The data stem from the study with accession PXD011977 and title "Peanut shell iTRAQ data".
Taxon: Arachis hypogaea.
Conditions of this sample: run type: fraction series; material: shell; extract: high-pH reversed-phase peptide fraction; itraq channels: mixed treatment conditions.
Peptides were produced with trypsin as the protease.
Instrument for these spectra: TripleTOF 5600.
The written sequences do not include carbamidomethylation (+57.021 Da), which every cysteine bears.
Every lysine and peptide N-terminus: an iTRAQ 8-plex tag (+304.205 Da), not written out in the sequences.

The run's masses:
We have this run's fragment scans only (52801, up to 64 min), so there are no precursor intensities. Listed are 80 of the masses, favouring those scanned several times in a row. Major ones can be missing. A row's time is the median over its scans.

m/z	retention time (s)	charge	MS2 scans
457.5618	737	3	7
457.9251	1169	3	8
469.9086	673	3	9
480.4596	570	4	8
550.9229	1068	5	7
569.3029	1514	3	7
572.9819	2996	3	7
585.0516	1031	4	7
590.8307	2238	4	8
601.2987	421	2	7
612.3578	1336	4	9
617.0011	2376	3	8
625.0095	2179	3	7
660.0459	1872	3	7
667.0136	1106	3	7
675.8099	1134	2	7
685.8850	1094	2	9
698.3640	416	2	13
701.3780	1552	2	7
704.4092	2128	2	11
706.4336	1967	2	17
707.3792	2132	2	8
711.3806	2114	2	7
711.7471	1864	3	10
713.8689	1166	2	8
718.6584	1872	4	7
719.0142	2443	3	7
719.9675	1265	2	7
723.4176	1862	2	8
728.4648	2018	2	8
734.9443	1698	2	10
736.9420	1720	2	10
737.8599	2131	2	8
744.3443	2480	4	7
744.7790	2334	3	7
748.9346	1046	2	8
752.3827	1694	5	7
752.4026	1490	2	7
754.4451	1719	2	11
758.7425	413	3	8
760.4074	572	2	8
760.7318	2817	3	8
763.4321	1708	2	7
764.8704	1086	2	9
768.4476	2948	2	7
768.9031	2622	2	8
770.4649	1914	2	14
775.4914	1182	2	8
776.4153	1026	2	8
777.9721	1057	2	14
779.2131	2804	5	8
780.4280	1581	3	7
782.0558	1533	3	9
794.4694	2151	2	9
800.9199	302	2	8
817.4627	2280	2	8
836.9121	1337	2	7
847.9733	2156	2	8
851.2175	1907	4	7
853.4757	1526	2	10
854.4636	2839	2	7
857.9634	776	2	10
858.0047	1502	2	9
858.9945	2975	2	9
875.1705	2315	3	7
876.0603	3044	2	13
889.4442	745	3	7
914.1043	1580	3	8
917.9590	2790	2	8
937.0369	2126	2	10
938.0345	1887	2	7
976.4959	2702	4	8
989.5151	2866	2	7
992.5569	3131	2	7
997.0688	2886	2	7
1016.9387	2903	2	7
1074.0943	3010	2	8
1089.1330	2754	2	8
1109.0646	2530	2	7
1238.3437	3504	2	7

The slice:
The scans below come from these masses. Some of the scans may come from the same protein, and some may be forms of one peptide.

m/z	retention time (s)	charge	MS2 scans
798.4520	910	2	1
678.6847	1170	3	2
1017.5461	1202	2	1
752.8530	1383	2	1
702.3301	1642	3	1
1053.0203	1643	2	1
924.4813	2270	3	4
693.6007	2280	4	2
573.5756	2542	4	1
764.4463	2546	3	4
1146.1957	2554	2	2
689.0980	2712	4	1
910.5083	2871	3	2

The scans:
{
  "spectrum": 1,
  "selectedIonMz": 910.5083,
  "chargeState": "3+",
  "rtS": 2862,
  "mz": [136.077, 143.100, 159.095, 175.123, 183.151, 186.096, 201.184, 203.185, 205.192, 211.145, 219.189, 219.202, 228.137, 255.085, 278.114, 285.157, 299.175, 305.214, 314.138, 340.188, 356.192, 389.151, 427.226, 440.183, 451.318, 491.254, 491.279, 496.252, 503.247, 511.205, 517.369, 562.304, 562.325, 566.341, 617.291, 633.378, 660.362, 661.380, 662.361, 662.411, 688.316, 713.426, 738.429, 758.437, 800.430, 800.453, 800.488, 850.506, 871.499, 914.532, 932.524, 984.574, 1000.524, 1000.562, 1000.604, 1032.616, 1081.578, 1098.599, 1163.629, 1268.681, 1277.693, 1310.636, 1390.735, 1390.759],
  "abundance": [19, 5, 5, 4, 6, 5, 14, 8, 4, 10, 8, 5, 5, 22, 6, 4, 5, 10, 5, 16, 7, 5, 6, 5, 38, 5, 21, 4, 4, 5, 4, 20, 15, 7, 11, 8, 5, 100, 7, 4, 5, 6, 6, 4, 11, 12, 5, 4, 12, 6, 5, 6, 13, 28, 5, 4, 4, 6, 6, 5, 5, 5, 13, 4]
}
Explained peaks: 451.32 is y1 | 566.34 is y2 | 713.43 is y3 | 800.45 is y4 | 984.57 is y6 | 1098.60 is y7 | 491.28 is b2 | 562.30 is b3 | 661.38 is b4 | 758.44 is b5 | 1000.56 is b7 | 1163.63 is b8 | 1277.69 is b9 | 1390.76 is b10 | 1081.58 is y7-NH3 | 183.15 is internal-PL-CO | 211.15 is internal-PL | 228.14 is internal-NL | 278.11 is internal-YN | 285.16 is internal-GLN | 299.18 is internal-NLA | 340.19 is internal-PLE | 356.19 is internal-NLAG | 617.29 is internal-PLEYN | 136.08 is imm. Y | 305.21 is cleaved tag
Sequence: GEAVPLEYNLAGLNAISFDK
ID confidence: very strong
Source protein: CAF17 C-terminal domain-containing protein (Ahy_B05g079077, A0A444Z8X5)

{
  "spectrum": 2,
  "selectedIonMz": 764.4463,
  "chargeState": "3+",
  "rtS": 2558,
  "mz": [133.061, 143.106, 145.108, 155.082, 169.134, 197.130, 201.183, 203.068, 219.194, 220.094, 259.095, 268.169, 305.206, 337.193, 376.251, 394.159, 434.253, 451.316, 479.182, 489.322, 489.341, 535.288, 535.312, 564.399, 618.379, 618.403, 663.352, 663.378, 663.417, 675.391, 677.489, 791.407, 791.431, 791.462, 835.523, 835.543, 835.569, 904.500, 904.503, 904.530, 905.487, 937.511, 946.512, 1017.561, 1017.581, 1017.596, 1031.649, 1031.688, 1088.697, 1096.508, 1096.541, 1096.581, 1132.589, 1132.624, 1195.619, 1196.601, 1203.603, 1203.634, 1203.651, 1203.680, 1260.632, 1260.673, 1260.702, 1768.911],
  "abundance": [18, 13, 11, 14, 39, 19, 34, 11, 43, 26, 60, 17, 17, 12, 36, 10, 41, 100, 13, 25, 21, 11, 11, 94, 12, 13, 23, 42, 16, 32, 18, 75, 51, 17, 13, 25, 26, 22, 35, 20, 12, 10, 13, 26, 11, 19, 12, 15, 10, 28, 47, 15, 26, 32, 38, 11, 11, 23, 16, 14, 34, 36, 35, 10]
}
Explained peaks: 451.32 is y1 | 564.40 is y2 | 677.49 is y3 | 835.54 is y5 | 1031.69 is y7 | 1088.70 is y8 | 434.25 is b1 | 535.31 is b2 | 663.35 is b3 | 791.43 is b4 | 904.50 is b5 | 1017.58 is b6 | 1132.62 is b7 | 1203.65 is b8 | 1260.67 is b9
Sequence: ETQQLLDAGPVASLLK
ID confidence: very strong
Source protein: CAF17 C-terminal domain-containing protein (Ahy_B05g079077, A0A444Z8X5)

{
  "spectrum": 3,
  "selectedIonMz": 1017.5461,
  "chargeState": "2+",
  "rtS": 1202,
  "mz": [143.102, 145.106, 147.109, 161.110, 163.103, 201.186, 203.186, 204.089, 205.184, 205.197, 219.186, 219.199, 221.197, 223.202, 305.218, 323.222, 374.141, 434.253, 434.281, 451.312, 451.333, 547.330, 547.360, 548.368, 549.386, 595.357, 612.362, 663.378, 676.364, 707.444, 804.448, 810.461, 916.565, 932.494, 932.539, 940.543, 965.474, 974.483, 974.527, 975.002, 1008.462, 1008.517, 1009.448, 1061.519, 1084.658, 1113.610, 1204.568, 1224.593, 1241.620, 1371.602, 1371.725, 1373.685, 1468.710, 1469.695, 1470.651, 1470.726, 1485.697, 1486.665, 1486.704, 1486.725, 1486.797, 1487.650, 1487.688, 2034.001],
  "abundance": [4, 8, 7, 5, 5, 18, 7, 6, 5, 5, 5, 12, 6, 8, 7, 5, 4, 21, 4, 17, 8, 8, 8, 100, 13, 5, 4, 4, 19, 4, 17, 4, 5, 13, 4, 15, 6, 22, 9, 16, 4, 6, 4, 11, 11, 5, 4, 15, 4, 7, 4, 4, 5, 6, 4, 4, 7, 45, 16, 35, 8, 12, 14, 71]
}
Explained peaks: 451.31 is y1 | 548.37 is y2 | 810.46 is y4 | 434.25 is b1 | 547.33 is b2 | 804.45 is b4 | 932.49 is b5 | 1061.52 is b6 | 1224.59 is b7 | 1486.70 is b9 | 434.28 is y1-NH3 | 1470.73 is y9-NH3 | 1468.71 is b9-H2O | 1469.70 is b9-NH3 | 1008.52 is p-H2O²⁺
Sequence: ELEQQEYFDPK
ID confidence: very strong
Source protein: STI1 domain-containing protein (Ahy_A01g002740, A0A445ER99)

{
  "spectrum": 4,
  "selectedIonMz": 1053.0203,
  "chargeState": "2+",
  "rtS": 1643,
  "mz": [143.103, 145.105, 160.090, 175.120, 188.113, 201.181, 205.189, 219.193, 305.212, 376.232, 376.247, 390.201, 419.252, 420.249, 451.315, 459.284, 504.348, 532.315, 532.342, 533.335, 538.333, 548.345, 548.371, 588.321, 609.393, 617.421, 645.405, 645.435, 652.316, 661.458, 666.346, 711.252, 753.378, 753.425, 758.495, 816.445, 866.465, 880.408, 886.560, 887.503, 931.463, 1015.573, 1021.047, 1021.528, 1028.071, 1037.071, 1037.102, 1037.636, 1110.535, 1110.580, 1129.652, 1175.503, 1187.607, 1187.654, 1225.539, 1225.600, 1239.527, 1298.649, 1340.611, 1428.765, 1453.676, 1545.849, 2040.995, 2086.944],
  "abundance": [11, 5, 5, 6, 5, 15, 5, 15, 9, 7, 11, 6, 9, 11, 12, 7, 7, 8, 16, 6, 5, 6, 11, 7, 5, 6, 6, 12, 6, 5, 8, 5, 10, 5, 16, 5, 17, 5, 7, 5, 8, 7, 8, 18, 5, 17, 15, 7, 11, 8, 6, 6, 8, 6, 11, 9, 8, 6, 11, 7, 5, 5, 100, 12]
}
Explained peaks: 175.12 is y1 | 390.20 is y3 | 666.35 is y5 | 753.38 is y6 | 866.47 is y7 | 1110.54 is y9 | 1225.54 is y10 | 1340.61 is y11 | 1453.68 is y12 | 376.25 is b1 | 652.32 is b3 | 1239.53 is b8 | 459.28 is b2-CH4SO | 931.46 is b6-CH4SO | 305.21 is cleaved tag
Sequence: AM[Oxidation]ELDDEDISYLTNR
ID confidence: strong
Source protein: STI1 domain-containing protein (Ahy_A01g002740, A0A445ER99)

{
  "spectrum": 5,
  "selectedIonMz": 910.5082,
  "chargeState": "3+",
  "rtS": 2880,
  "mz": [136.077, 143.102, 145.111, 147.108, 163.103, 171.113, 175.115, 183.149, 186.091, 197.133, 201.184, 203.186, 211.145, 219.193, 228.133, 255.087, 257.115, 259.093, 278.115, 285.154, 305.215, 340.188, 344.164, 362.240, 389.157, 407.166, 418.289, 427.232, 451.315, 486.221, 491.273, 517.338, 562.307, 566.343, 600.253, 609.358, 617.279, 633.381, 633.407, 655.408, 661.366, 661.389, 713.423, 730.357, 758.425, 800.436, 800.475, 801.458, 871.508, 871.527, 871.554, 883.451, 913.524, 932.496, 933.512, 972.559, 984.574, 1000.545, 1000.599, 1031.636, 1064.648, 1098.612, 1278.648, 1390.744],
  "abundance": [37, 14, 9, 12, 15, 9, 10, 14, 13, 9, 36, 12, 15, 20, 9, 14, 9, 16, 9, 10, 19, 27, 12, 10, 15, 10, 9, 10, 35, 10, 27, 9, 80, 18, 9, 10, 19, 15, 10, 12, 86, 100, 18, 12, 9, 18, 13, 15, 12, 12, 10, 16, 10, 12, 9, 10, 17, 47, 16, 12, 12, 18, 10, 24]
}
The same precursor as scan 1 and at about the same time. The peaks in common include that scan's b7, b10, y1, y2, y3, y4, y6 and y7.
Explained peaks: 451.32 is y1 | 566.34 is y2 | 713.42 is y3 | 800.44 is y4 | 913.52 is y5 | 984.57 is y6 | 1098.61 is y7 | 362.24 is b1 | 491.27 is b2 | 562.31 is b3 | 661.39 is b4 | 758.43 is b5 | 871.53 is b6 | 1000.55 is b7 | 1390.74 is b10 | 661.37 is y10-H2O²⁺ | 633.38 is a4 | 972.56 is a7 | 171.11 is internal-AV | 228.13 is internal-NL | 285.15 is internal-GLN | 136.08 is imm. Y
Sequence: GEAVPLEYNLAGLNAISFDK
ID confidence: very strong
Source protein: CAF17 C-terminal domain-containing protein (Ahy_B05g079077, A0A444Z8X5)

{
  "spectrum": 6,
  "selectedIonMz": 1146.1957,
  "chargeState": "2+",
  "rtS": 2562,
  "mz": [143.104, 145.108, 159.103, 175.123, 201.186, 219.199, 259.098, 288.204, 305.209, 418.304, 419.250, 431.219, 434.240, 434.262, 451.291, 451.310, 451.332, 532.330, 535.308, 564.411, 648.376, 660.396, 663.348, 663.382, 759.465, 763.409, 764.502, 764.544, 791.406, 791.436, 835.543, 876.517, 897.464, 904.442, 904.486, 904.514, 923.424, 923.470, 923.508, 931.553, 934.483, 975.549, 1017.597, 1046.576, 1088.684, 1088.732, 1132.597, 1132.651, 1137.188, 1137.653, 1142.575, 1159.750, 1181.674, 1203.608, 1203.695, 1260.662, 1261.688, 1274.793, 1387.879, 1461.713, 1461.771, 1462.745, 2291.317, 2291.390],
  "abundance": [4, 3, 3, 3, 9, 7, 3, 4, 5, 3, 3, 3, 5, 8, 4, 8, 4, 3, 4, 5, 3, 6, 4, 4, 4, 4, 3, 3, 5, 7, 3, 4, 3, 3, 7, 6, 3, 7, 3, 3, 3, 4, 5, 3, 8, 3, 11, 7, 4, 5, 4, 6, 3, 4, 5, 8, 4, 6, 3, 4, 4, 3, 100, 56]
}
The same neutral mass as scan 2, at another charge and at about the same time. Shared peaks include that scan's b2, b5, b6, b9, y1, y2, y5 and y8.
Explained peaks: 451.31 is y1 | 564.41 is y2 | 835.54 is y5 | 1088.68 is y8 | 1159.75 is y9 | 434.26 is b1 | 535.31 is b2 | 791.41 is b4 | 904.51 is b5 | 1017.60 is b6 | 1132.60 is b7 | 1260.66 is b9 | 1137.19 is p-H2O²⁺ | 1137.65 is p-NH3²⁺
Sequence: ETQQLLDAGPVASLLK
ID confidence: very strong
Source protein: CAF17 C-terminal domain-containing protein (Ahy_B05g079077, A0A444Z8X5)

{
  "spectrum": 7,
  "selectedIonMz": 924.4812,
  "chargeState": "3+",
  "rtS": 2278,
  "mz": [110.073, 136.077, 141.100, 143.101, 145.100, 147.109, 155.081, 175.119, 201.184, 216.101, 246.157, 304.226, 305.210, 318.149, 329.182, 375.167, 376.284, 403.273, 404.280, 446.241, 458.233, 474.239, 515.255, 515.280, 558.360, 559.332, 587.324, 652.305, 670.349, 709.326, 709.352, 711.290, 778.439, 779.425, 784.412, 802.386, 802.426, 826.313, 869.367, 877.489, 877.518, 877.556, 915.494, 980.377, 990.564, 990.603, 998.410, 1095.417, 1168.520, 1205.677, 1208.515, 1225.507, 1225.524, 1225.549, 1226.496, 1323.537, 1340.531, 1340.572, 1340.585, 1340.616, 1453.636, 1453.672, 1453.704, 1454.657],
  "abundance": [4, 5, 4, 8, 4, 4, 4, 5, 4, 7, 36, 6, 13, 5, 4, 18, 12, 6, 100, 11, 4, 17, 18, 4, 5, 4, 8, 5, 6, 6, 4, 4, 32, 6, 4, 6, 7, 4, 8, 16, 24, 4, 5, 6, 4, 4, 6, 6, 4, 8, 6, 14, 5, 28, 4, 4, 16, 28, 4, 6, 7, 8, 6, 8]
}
Explained peaks: 175.12 is y1 | 246.16 is y2 | 458.23 is y4 | 515.26 is y5 | 652.31 is y6 | 709.33 is y7 | 869.37 is y8 | 998.41 is y9 | 1168.52 is y11 | 1225.55 is y12 | 1340.57 is y13 | 1453.64 is y14 | 404.28 is b1 | 558.36 is b3 | 778.44 is b5 | 877.52 is b6 | 990.60 is b7 | 1205.68 is b9 | 318.15 is y6-NH3²⁺ | 1208.52 is y12-NH3 | 1323.54 is y13-NH3 | 376.28 is a1 | 155.08 is internal-PG | 329.18 is internal-ITN | 375.17 is internal-PGYG | 110.07 is imm. H | 136.08 is imm. Y | 305.21 is cleaved tag
Sequence: VPGYGVITNIIN[Deamidated]GGLECGHGPDAR
ID confidence: very strong
Source protein: chitinase (Ahy_A01g003887, A0A445EUL2)

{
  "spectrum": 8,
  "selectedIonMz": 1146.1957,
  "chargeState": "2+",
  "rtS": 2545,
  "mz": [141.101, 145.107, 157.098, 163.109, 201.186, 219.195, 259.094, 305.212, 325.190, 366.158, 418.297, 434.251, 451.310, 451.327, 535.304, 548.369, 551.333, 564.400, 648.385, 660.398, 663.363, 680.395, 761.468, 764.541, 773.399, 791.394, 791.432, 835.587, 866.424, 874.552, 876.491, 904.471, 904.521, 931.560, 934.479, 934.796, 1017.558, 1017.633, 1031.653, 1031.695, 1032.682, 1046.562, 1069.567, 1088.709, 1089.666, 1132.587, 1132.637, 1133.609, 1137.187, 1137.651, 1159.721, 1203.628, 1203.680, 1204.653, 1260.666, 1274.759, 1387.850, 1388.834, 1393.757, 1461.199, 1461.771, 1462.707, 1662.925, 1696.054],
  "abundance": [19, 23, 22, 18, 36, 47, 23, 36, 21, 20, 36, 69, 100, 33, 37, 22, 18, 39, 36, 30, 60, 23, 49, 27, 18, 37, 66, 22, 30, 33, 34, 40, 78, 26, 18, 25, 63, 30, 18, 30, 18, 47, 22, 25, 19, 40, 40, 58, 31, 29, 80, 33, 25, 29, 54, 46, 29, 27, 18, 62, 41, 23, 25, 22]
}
Same precursor as scan 6 and at about the same time. Recurring here: scan 6's b1, b2, b5, b9, y1 and y2.
Explained peaks: 451.31 is y1 | 564.40 is y2 | 1031.70 is y7 | 1088.71 is y8 | 1159.72 is y9 | 1274.76 is y10 | 1387.85 is y11 | 434.25 is b1 | 535.30 is b2 | 663.36 is b3 | 791.43 is b4 | 904.52 is b5 | 1132.64 is b7 | 1260.67 is b9 | 773.40 is b4-H2O | 1137.19 is p-H2O²⁺ | 1137.65 is p-NH3²⁺ | 325.19 is internal-AGPV | 305.21 is cleaved tag
Sequence: ETQQLLDAGPVASLLK
ID confidence: very strong
Source protein: CAF17 C-terminal domain-containing protein (Ahy_B05g079077, A0A444Z8X5)

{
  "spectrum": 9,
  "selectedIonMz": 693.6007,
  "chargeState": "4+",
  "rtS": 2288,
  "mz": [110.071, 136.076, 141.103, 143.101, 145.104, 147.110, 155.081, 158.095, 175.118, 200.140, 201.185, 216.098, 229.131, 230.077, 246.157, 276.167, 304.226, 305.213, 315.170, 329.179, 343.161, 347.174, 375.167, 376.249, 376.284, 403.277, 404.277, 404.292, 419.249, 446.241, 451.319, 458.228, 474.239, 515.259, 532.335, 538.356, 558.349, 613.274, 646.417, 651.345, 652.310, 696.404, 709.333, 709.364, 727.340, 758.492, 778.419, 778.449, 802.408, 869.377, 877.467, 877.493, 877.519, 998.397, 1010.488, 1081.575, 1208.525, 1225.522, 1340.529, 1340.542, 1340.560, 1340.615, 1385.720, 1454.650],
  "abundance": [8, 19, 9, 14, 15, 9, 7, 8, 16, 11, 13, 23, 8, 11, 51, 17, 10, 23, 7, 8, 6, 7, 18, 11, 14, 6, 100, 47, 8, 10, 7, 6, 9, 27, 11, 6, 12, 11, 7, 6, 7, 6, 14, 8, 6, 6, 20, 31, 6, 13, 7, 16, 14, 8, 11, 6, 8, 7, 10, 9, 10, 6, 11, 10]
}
Same neutral mass as scan 7, at another charge and at about the same time. Recurring here: scan 7's y4, y5, y6, y7, y8, y9, y12 and y13.
Explained peaks: 175.12 is y1 | 246.16 is y2 | 458.23 is y4 | 515.26 is y5 | 652.31 is y6 | 709.33 is y7 | 869.38 is y8 | 998.40 is y9 | 1225.52 is y12 | 613.27 is y12²⁺ | 1340.56 is y13 | 727.34 is y14²⁺ | 404.28 is b1 | 558.35 is b3 | 778.45 is b5 | 877.52 is b6 | 158.10 is y1-NH3 | 229.13 is y2-NH3 | 1208.53 is y12-NH3 | 376.28 is a1 | 155.08 is internal-PG | 216.10 is internal-TN | 230.08 is internal-N[Deamidated]GG | 329.18 is internal-ITN | 343.16 is internal-IN[Deamidated]GG | 375.17 is internal-PGYG | 110.07 is imm. H | 136.08 is imm. Y | 305.21 is cleaved tag
Sequence: VPGYGVITNIIN[Deamidated]GGLECGHGPDAR
ID confidence: strong
Source protein: chitinase (Ahy_A01g003887, A0A445EUL2)

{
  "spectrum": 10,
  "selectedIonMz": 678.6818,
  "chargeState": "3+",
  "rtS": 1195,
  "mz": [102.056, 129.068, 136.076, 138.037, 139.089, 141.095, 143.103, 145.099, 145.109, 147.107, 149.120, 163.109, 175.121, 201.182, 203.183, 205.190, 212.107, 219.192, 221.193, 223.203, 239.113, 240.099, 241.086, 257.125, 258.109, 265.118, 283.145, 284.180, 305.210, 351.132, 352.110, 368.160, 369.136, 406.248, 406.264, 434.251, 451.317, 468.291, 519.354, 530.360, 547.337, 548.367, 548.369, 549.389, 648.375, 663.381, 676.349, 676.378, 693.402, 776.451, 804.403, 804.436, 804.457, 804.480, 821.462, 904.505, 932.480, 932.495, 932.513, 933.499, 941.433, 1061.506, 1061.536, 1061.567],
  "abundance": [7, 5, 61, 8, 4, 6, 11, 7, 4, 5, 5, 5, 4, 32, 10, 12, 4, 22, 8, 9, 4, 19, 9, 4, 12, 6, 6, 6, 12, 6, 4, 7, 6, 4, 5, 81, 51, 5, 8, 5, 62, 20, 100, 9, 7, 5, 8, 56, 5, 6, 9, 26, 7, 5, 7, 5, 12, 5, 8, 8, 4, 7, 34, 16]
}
The same neutral mass as scan 3, in a different charge state and at about the same time. Recurring here: that scan's b1, b2, b4, b5, b6, y1 and y2.
Explained peaks: 451.32 is y1 | 548.37 is y2 | 434.25 is b1 | 547.34 is b2 | 676.38 is b3 | 804.44 is b4 | 932.50 is b5 | 1061.54 is b6 | 530.36 is y2-H2O | 904.51 is a5 | 240.10 is internal-EQ-H2O | 257.13 is internal-QQ | 258.11 is internal-EQ | 102.06 is imm. E | 136.08 is imm. Y | 305.21 is cleaved tag
Sequence: ELEQQEYFDPK
ID confidence: very strong
Source protein: STI1 domain-containing protein (Ahy_A01g002740, A0A445ER99)

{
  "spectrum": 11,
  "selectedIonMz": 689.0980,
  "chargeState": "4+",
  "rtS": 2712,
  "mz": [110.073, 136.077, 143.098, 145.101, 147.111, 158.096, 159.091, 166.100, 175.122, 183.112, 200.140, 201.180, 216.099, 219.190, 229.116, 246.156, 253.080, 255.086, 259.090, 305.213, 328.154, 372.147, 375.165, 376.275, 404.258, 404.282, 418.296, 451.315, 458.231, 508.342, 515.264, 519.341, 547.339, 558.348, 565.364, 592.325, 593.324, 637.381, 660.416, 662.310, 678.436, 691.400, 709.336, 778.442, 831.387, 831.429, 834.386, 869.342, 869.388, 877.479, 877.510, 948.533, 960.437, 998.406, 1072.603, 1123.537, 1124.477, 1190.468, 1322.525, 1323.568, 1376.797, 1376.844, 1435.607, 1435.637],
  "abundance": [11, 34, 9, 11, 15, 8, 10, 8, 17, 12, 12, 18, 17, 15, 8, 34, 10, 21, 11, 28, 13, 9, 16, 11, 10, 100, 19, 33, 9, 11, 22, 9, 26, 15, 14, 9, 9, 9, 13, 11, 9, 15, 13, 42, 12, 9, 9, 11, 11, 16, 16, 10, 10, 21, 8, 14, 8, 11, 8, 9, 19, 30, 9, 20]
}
Explained peaks: 175.12 is y1 | 246.16 is y2 | 458.23 is y4 | 515.26 is y5 | 709.34 is y7 | 998.41 is y9 | 1435.64 is y14 | 404.28 is b1 | 558.35 is b3 | 778.44 is b5 | 877.51 is b6 | 375.17 is internal-PGYG | 110.07 is imm. H | 136.08 is imm. Y | 305.21 is cleaved tag
Sequence: VPGYGVITNIIN[Ammonia-loss]GGLECGHGPDAR
ID confidence: very weak
Next best: VPGYGVITN[Ammonia-loss]IINGGLECGHGPDAR (very weak)
Positional isomers that this scan does not fully resolve.
Source protein: chitinase (Ahy_A01g003887, A0A445EUL2), if the peptide is right

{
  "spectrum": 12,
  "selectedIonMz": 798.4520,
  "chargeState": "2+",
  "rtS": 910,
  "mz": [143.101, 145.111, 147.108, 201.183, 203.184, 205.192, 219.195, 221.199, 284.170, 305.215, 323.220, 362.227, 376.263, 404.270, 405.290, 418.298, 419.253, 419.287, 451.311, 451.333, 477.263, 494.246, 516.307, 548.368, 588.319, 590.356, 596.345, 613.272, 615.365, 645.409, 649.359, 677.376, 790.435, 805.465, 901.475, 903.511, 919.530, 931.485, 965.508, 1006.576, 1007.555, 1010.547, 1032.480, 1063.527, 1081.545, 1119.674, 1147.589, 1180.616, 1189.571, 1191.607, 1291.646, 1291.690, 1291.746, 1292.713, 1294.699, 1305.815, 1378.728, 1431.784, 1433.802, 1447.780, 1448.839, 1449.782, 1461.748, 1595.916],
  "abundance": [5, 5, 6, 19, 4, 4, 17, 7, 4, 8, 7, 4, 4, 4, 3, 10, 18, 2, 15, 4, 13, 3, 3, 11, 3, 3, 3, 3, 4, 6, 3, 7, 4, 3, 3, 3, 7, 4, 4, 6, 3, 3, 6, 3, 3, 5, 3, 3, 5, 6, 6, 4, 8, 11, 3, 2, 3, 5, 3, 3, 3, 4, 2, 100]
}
Explained peaks: 451.31 is y1 | 919.53 is y5 | 1006.58 is y6 | 1119.67 is y7 | 477.26 is b2 | 590.36 is b3 | 677.38 is b4 | 805.47 is y4-NH3 | 1595.92 is p | 305.22 is cleaved tag
Sequence: GDLSPEELK
ID confidence: weak
Source protein: STI1 domain-containing protein (Ahy_A01g002740, A0A445ER99), if the peptide is right

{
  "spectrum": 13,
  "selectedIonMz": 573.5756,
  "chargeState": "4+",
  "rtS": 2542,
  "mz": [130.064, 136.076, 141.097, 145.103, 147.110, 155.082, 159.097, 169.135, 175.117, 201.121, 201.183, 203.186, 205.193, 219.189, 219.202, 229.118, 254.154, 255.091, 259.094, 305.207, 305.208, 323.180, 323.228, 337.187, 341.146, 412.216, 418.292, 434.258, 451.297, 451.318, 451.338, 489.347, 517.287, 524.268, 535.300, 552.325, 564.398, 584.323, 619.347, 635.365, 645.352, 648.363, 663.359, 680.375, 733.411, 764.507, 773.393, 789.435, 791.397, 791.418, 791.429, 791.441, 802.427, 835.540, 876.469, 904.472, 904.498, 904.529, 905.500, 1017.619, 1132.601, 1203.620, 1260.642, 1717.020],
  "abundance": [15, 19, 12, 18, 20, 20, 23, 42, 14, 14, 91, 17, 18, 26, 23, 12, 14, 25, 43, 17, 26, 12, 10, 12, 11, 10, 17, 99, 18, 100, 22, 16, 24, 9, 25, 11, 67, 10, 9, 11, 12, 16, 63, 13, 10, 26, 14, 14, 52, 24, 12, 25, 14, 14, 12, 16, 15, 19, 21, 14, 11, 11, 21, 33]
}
The same neutral mass as scan 2, at another charge and at about the same time. The peaks in common include that scan's b2, b3, b4, b5, b7, y1, y2 and y5.
Explained peaks: 451.32 is y1 | 564.40 is y2 | 764.51 is y4 | 835.54 is y5 | 434.26 is b1 | 535.30 is b2 | 663.36 is b3 | 791.42 is b4 | 904.50 is b5 | 1132.60 is b7 | 1260.64 is b9 | 517.29 is b2-H2O | 645.35 is b3-H2O | 773.39 is b4-H2O | 635.37 is a3 | 341.15 is internal-DAGP
Sequence: ETQQLLDAGPVASLLK
ID confidence: very strong
Source protein: CAF17 C-terminal domain-containing protein (Ahy_B05g079077, A0A444Z8X5)

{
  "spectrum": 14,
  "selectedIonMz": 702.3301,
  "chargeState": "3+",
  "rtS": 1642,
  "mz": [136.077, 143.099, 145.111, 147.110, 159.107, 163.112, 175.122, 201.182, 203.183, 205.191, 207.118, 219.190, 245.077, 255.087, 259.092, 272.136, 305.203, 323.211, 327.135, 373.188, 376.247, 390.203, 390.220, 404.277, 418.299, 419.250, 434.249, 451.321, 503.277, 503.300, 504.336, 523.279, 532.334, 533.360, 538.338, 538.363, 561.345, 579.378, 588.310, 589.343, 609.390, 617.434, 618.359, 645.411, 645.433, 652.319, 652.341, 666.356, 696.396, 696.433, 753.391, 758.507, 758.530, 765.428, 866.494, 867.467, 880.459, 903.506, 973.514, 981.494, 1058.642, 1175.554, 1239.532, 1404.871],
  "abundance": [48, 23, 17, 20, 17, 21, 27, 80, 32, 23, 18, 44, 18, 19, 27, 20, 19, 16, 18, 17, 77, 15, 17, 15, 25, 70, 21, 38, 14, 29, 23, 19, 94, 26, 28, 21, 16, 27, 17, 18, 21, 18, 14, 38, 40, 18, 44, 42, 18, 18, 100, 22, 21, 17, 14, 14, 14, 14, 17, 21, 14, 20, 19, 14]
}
The same neutral mass as scan 4, in a different charge state and at about the same time. Recurring here: that scan's b1, b3, b8, y1, y3, y5 and y6.
Explained peaks: 175.12 is y1 | 390.20 is y3 | 503.30 is y4 | 666.36 is y5 | 753.39 is y6 | 981.49 is y8 | 376.25 is b1 | 523.28 is b2 | 652.32 is b3 | 1239.53 is b8 | 272.14 is y2-NH3 | 373.19 is y3-NH3 | 136.08 is imm. Y
Sequence: AM[Oxidation]ELDDEDISYLTNR
ID confidence: very strong
Source protein: STI1 domain-containing protein (Ahy_A01g002740, A0A445ER99)

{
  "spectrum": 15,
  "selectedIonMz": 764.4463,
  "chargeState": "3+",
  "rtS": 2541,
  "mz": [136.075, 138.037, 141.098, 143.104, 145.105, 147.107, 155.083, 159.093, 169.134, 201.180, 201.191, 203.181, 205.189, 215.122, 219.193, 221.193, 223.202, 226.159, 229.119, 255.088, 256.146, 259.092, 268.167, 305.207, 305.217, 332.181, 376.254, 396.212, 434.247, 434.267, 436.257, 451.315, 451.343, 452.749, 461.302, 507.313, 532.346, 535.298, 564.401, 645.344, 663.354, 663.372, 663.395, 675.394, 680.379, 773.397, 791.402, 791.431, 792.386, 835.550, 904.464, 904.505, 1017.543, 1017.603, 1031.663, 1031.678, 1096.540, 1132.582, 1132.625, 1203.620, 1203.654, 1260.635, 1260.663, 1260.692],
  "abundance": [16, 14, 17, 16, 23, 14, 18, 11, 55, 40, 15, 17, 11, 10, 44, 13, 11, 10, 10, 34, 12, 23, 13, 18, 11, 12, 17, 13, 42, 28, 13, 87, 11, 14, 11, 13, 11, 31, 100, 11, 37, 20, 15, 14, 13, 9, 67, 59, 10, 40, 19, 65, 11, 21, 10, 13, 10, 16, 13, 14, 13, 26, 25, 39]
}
The same precursor as scan 2 and at about the same time. The peaks in common include scan 2's b6, b7, b8, b9, y1, y2, y5 and y7.
Explained peaks: 451.32 is y1 | 226.16 is y1²⁺ | 564.40 is y2 | 835.55 is y5 | 1031.68 is y7 | 434.25 is b1 | 535.30 is b2 | 663.35 is b3 | 791.43 is b4 | 904.51 is b5 | 1017.60 is b6 | 1132.63 is b7 | 1203.65 is b8 | 1260.66 is b9 | 645.34 is b3-H2O | 773.40 is b4-H2O | 507.31 is a2 | 155.08 is internal-GP | 229.12 is internal-LD | 268.17 is internal-PVA
Sequence: ETQQLLDAGPVASLLK
ID confidence: very strong
Source protein: CAF17 C-terminal domain-containing protein (Ahy_B05g079077, A0A444Z8X5)

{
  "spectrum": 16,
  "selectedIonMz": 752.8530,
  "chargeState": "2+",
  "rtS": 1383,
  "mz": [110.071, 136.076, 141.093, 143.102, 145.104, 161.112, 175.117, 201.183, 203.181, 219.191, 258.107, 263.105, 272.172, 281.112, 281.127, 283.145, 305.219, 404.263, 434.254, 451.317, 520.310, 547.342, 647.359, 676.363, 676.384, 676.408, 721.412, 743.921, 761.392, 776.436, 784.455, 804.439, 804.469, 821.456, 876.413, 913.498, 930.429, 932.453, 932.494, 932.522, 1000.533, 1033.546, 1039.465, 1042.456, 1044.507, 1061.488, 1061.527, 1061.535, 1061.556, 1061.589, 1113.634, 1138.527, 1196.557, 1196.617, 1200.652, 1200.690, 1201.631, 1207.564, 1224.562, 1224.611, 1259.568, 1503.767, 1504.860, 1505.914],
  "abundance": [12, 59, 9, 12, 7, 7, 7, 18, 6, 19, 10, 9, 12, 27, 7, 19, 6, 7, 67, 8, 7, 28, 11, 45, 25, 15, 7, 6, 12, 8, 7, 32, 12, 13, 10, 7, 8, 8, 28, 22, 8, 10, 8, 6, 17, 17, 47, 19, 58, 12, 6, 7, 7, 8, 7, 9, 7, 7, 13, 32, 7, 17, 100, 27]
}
Compared with scan 10, this peptide measures about 529.33 Da lighter. Recurring here: that scan's b1, b2, b3, b4, b5 and b6.
Explained peaks: 281.11 is y2 | 434.25 is b1 | 547.34 is b2 | 676.38 is b3 | 804.44 is b4 | 932.49 is b5 | 1061.54 is b6 | 1224.61 is b7 | 263.11 is y2-H2O | 1044.51 is b6-NH3 | 1207.56 is b7-NH3 | 1033.55 is a6 | 136.08 is imm. Y
Sequence: ELEQQEYFD
ID confidence: very strong
Source protein: STI1 domain-containing protein (Ahy_A01g002740, A0A445ER99)

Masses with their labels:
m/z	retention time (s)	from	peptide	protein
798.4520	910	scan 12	GDLSPEELK (only a guess)	STI1 domain-containing protein (A0A445ER99), if the peptide is right
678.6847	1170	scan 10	ELEQQEYFDPK	STI1 domain-containing protein (A0A445ER99)
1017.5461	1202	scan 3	ELEQQEYFDPK	STI1 domain-containing protein (A0A445ER99)
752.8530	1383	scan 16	ELEQQEYFD	STI1 domain-containing protein (A0A445ER99)
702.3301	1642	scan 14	AM[Oxidation]ELDDEDISYLTNR	STI1 domain-containing protein (A0A445ER99)
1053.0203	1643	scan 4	AM[Oxidation]ELDDEDISYLTNR	STI1 domain-containing protein (A0A445ER99)
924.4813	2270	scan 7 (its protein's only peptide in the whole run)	VPGYGVITNIIN[Deamidated]GGLECGHGPDAR	chitinase (A0A445EUL2) (rests on one peptide)
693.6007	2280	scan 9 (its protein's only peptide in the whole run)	VPGYGVITNIIN[Deamidated]GGLECGHGPDAR	chitinase (A0A445EUL2) (rests on one peptide)
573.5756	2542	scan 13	ETQQLLDAGPVASLLK	CAF17 C-terminal domain-containing protein (A0A444Z8X5)
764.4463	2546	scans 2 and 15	ETQQLLDAGPVASLLK	CAF17 C-terminal domain-containing protein (A0A444Z8X5)
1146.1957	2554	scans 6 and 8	ETQQLLDAGPVASLLK	CAF17 C-terminal domain-containing protein (A0A444Z8X5)
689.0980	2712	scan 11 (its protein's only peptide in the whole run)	VPGYGVITNIIN[Ammonia-loss]GGLECGHGPDAR (only a guess)	chitinase (A0A445EUL2), if the peptide is right (rests on one peptide)
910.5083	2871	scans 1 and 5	GEAVPLEYNLAGLNAISFDK	CAF17 C-terminal domain-containing protein (A0A444Z8X5)

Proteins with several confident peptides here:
- Scans 1, 2, 5, 6, 8, 13 and 15: 2 peptides of CAF17 C-terminal domain-containing protein (Ahy_B05g079077, A0A444Z8X5). These scans cover residues 30-45 and 276-295 of its 408 residues.
- Scans 3, 4, 10, 14 and 16: 3 peptides of STI1 domain-containing protein (Ahy_A01g002740, A0A445ER99). These scans cover residues 283-297 and 384-394 of its 585 residues. Scan 12 may belong here too.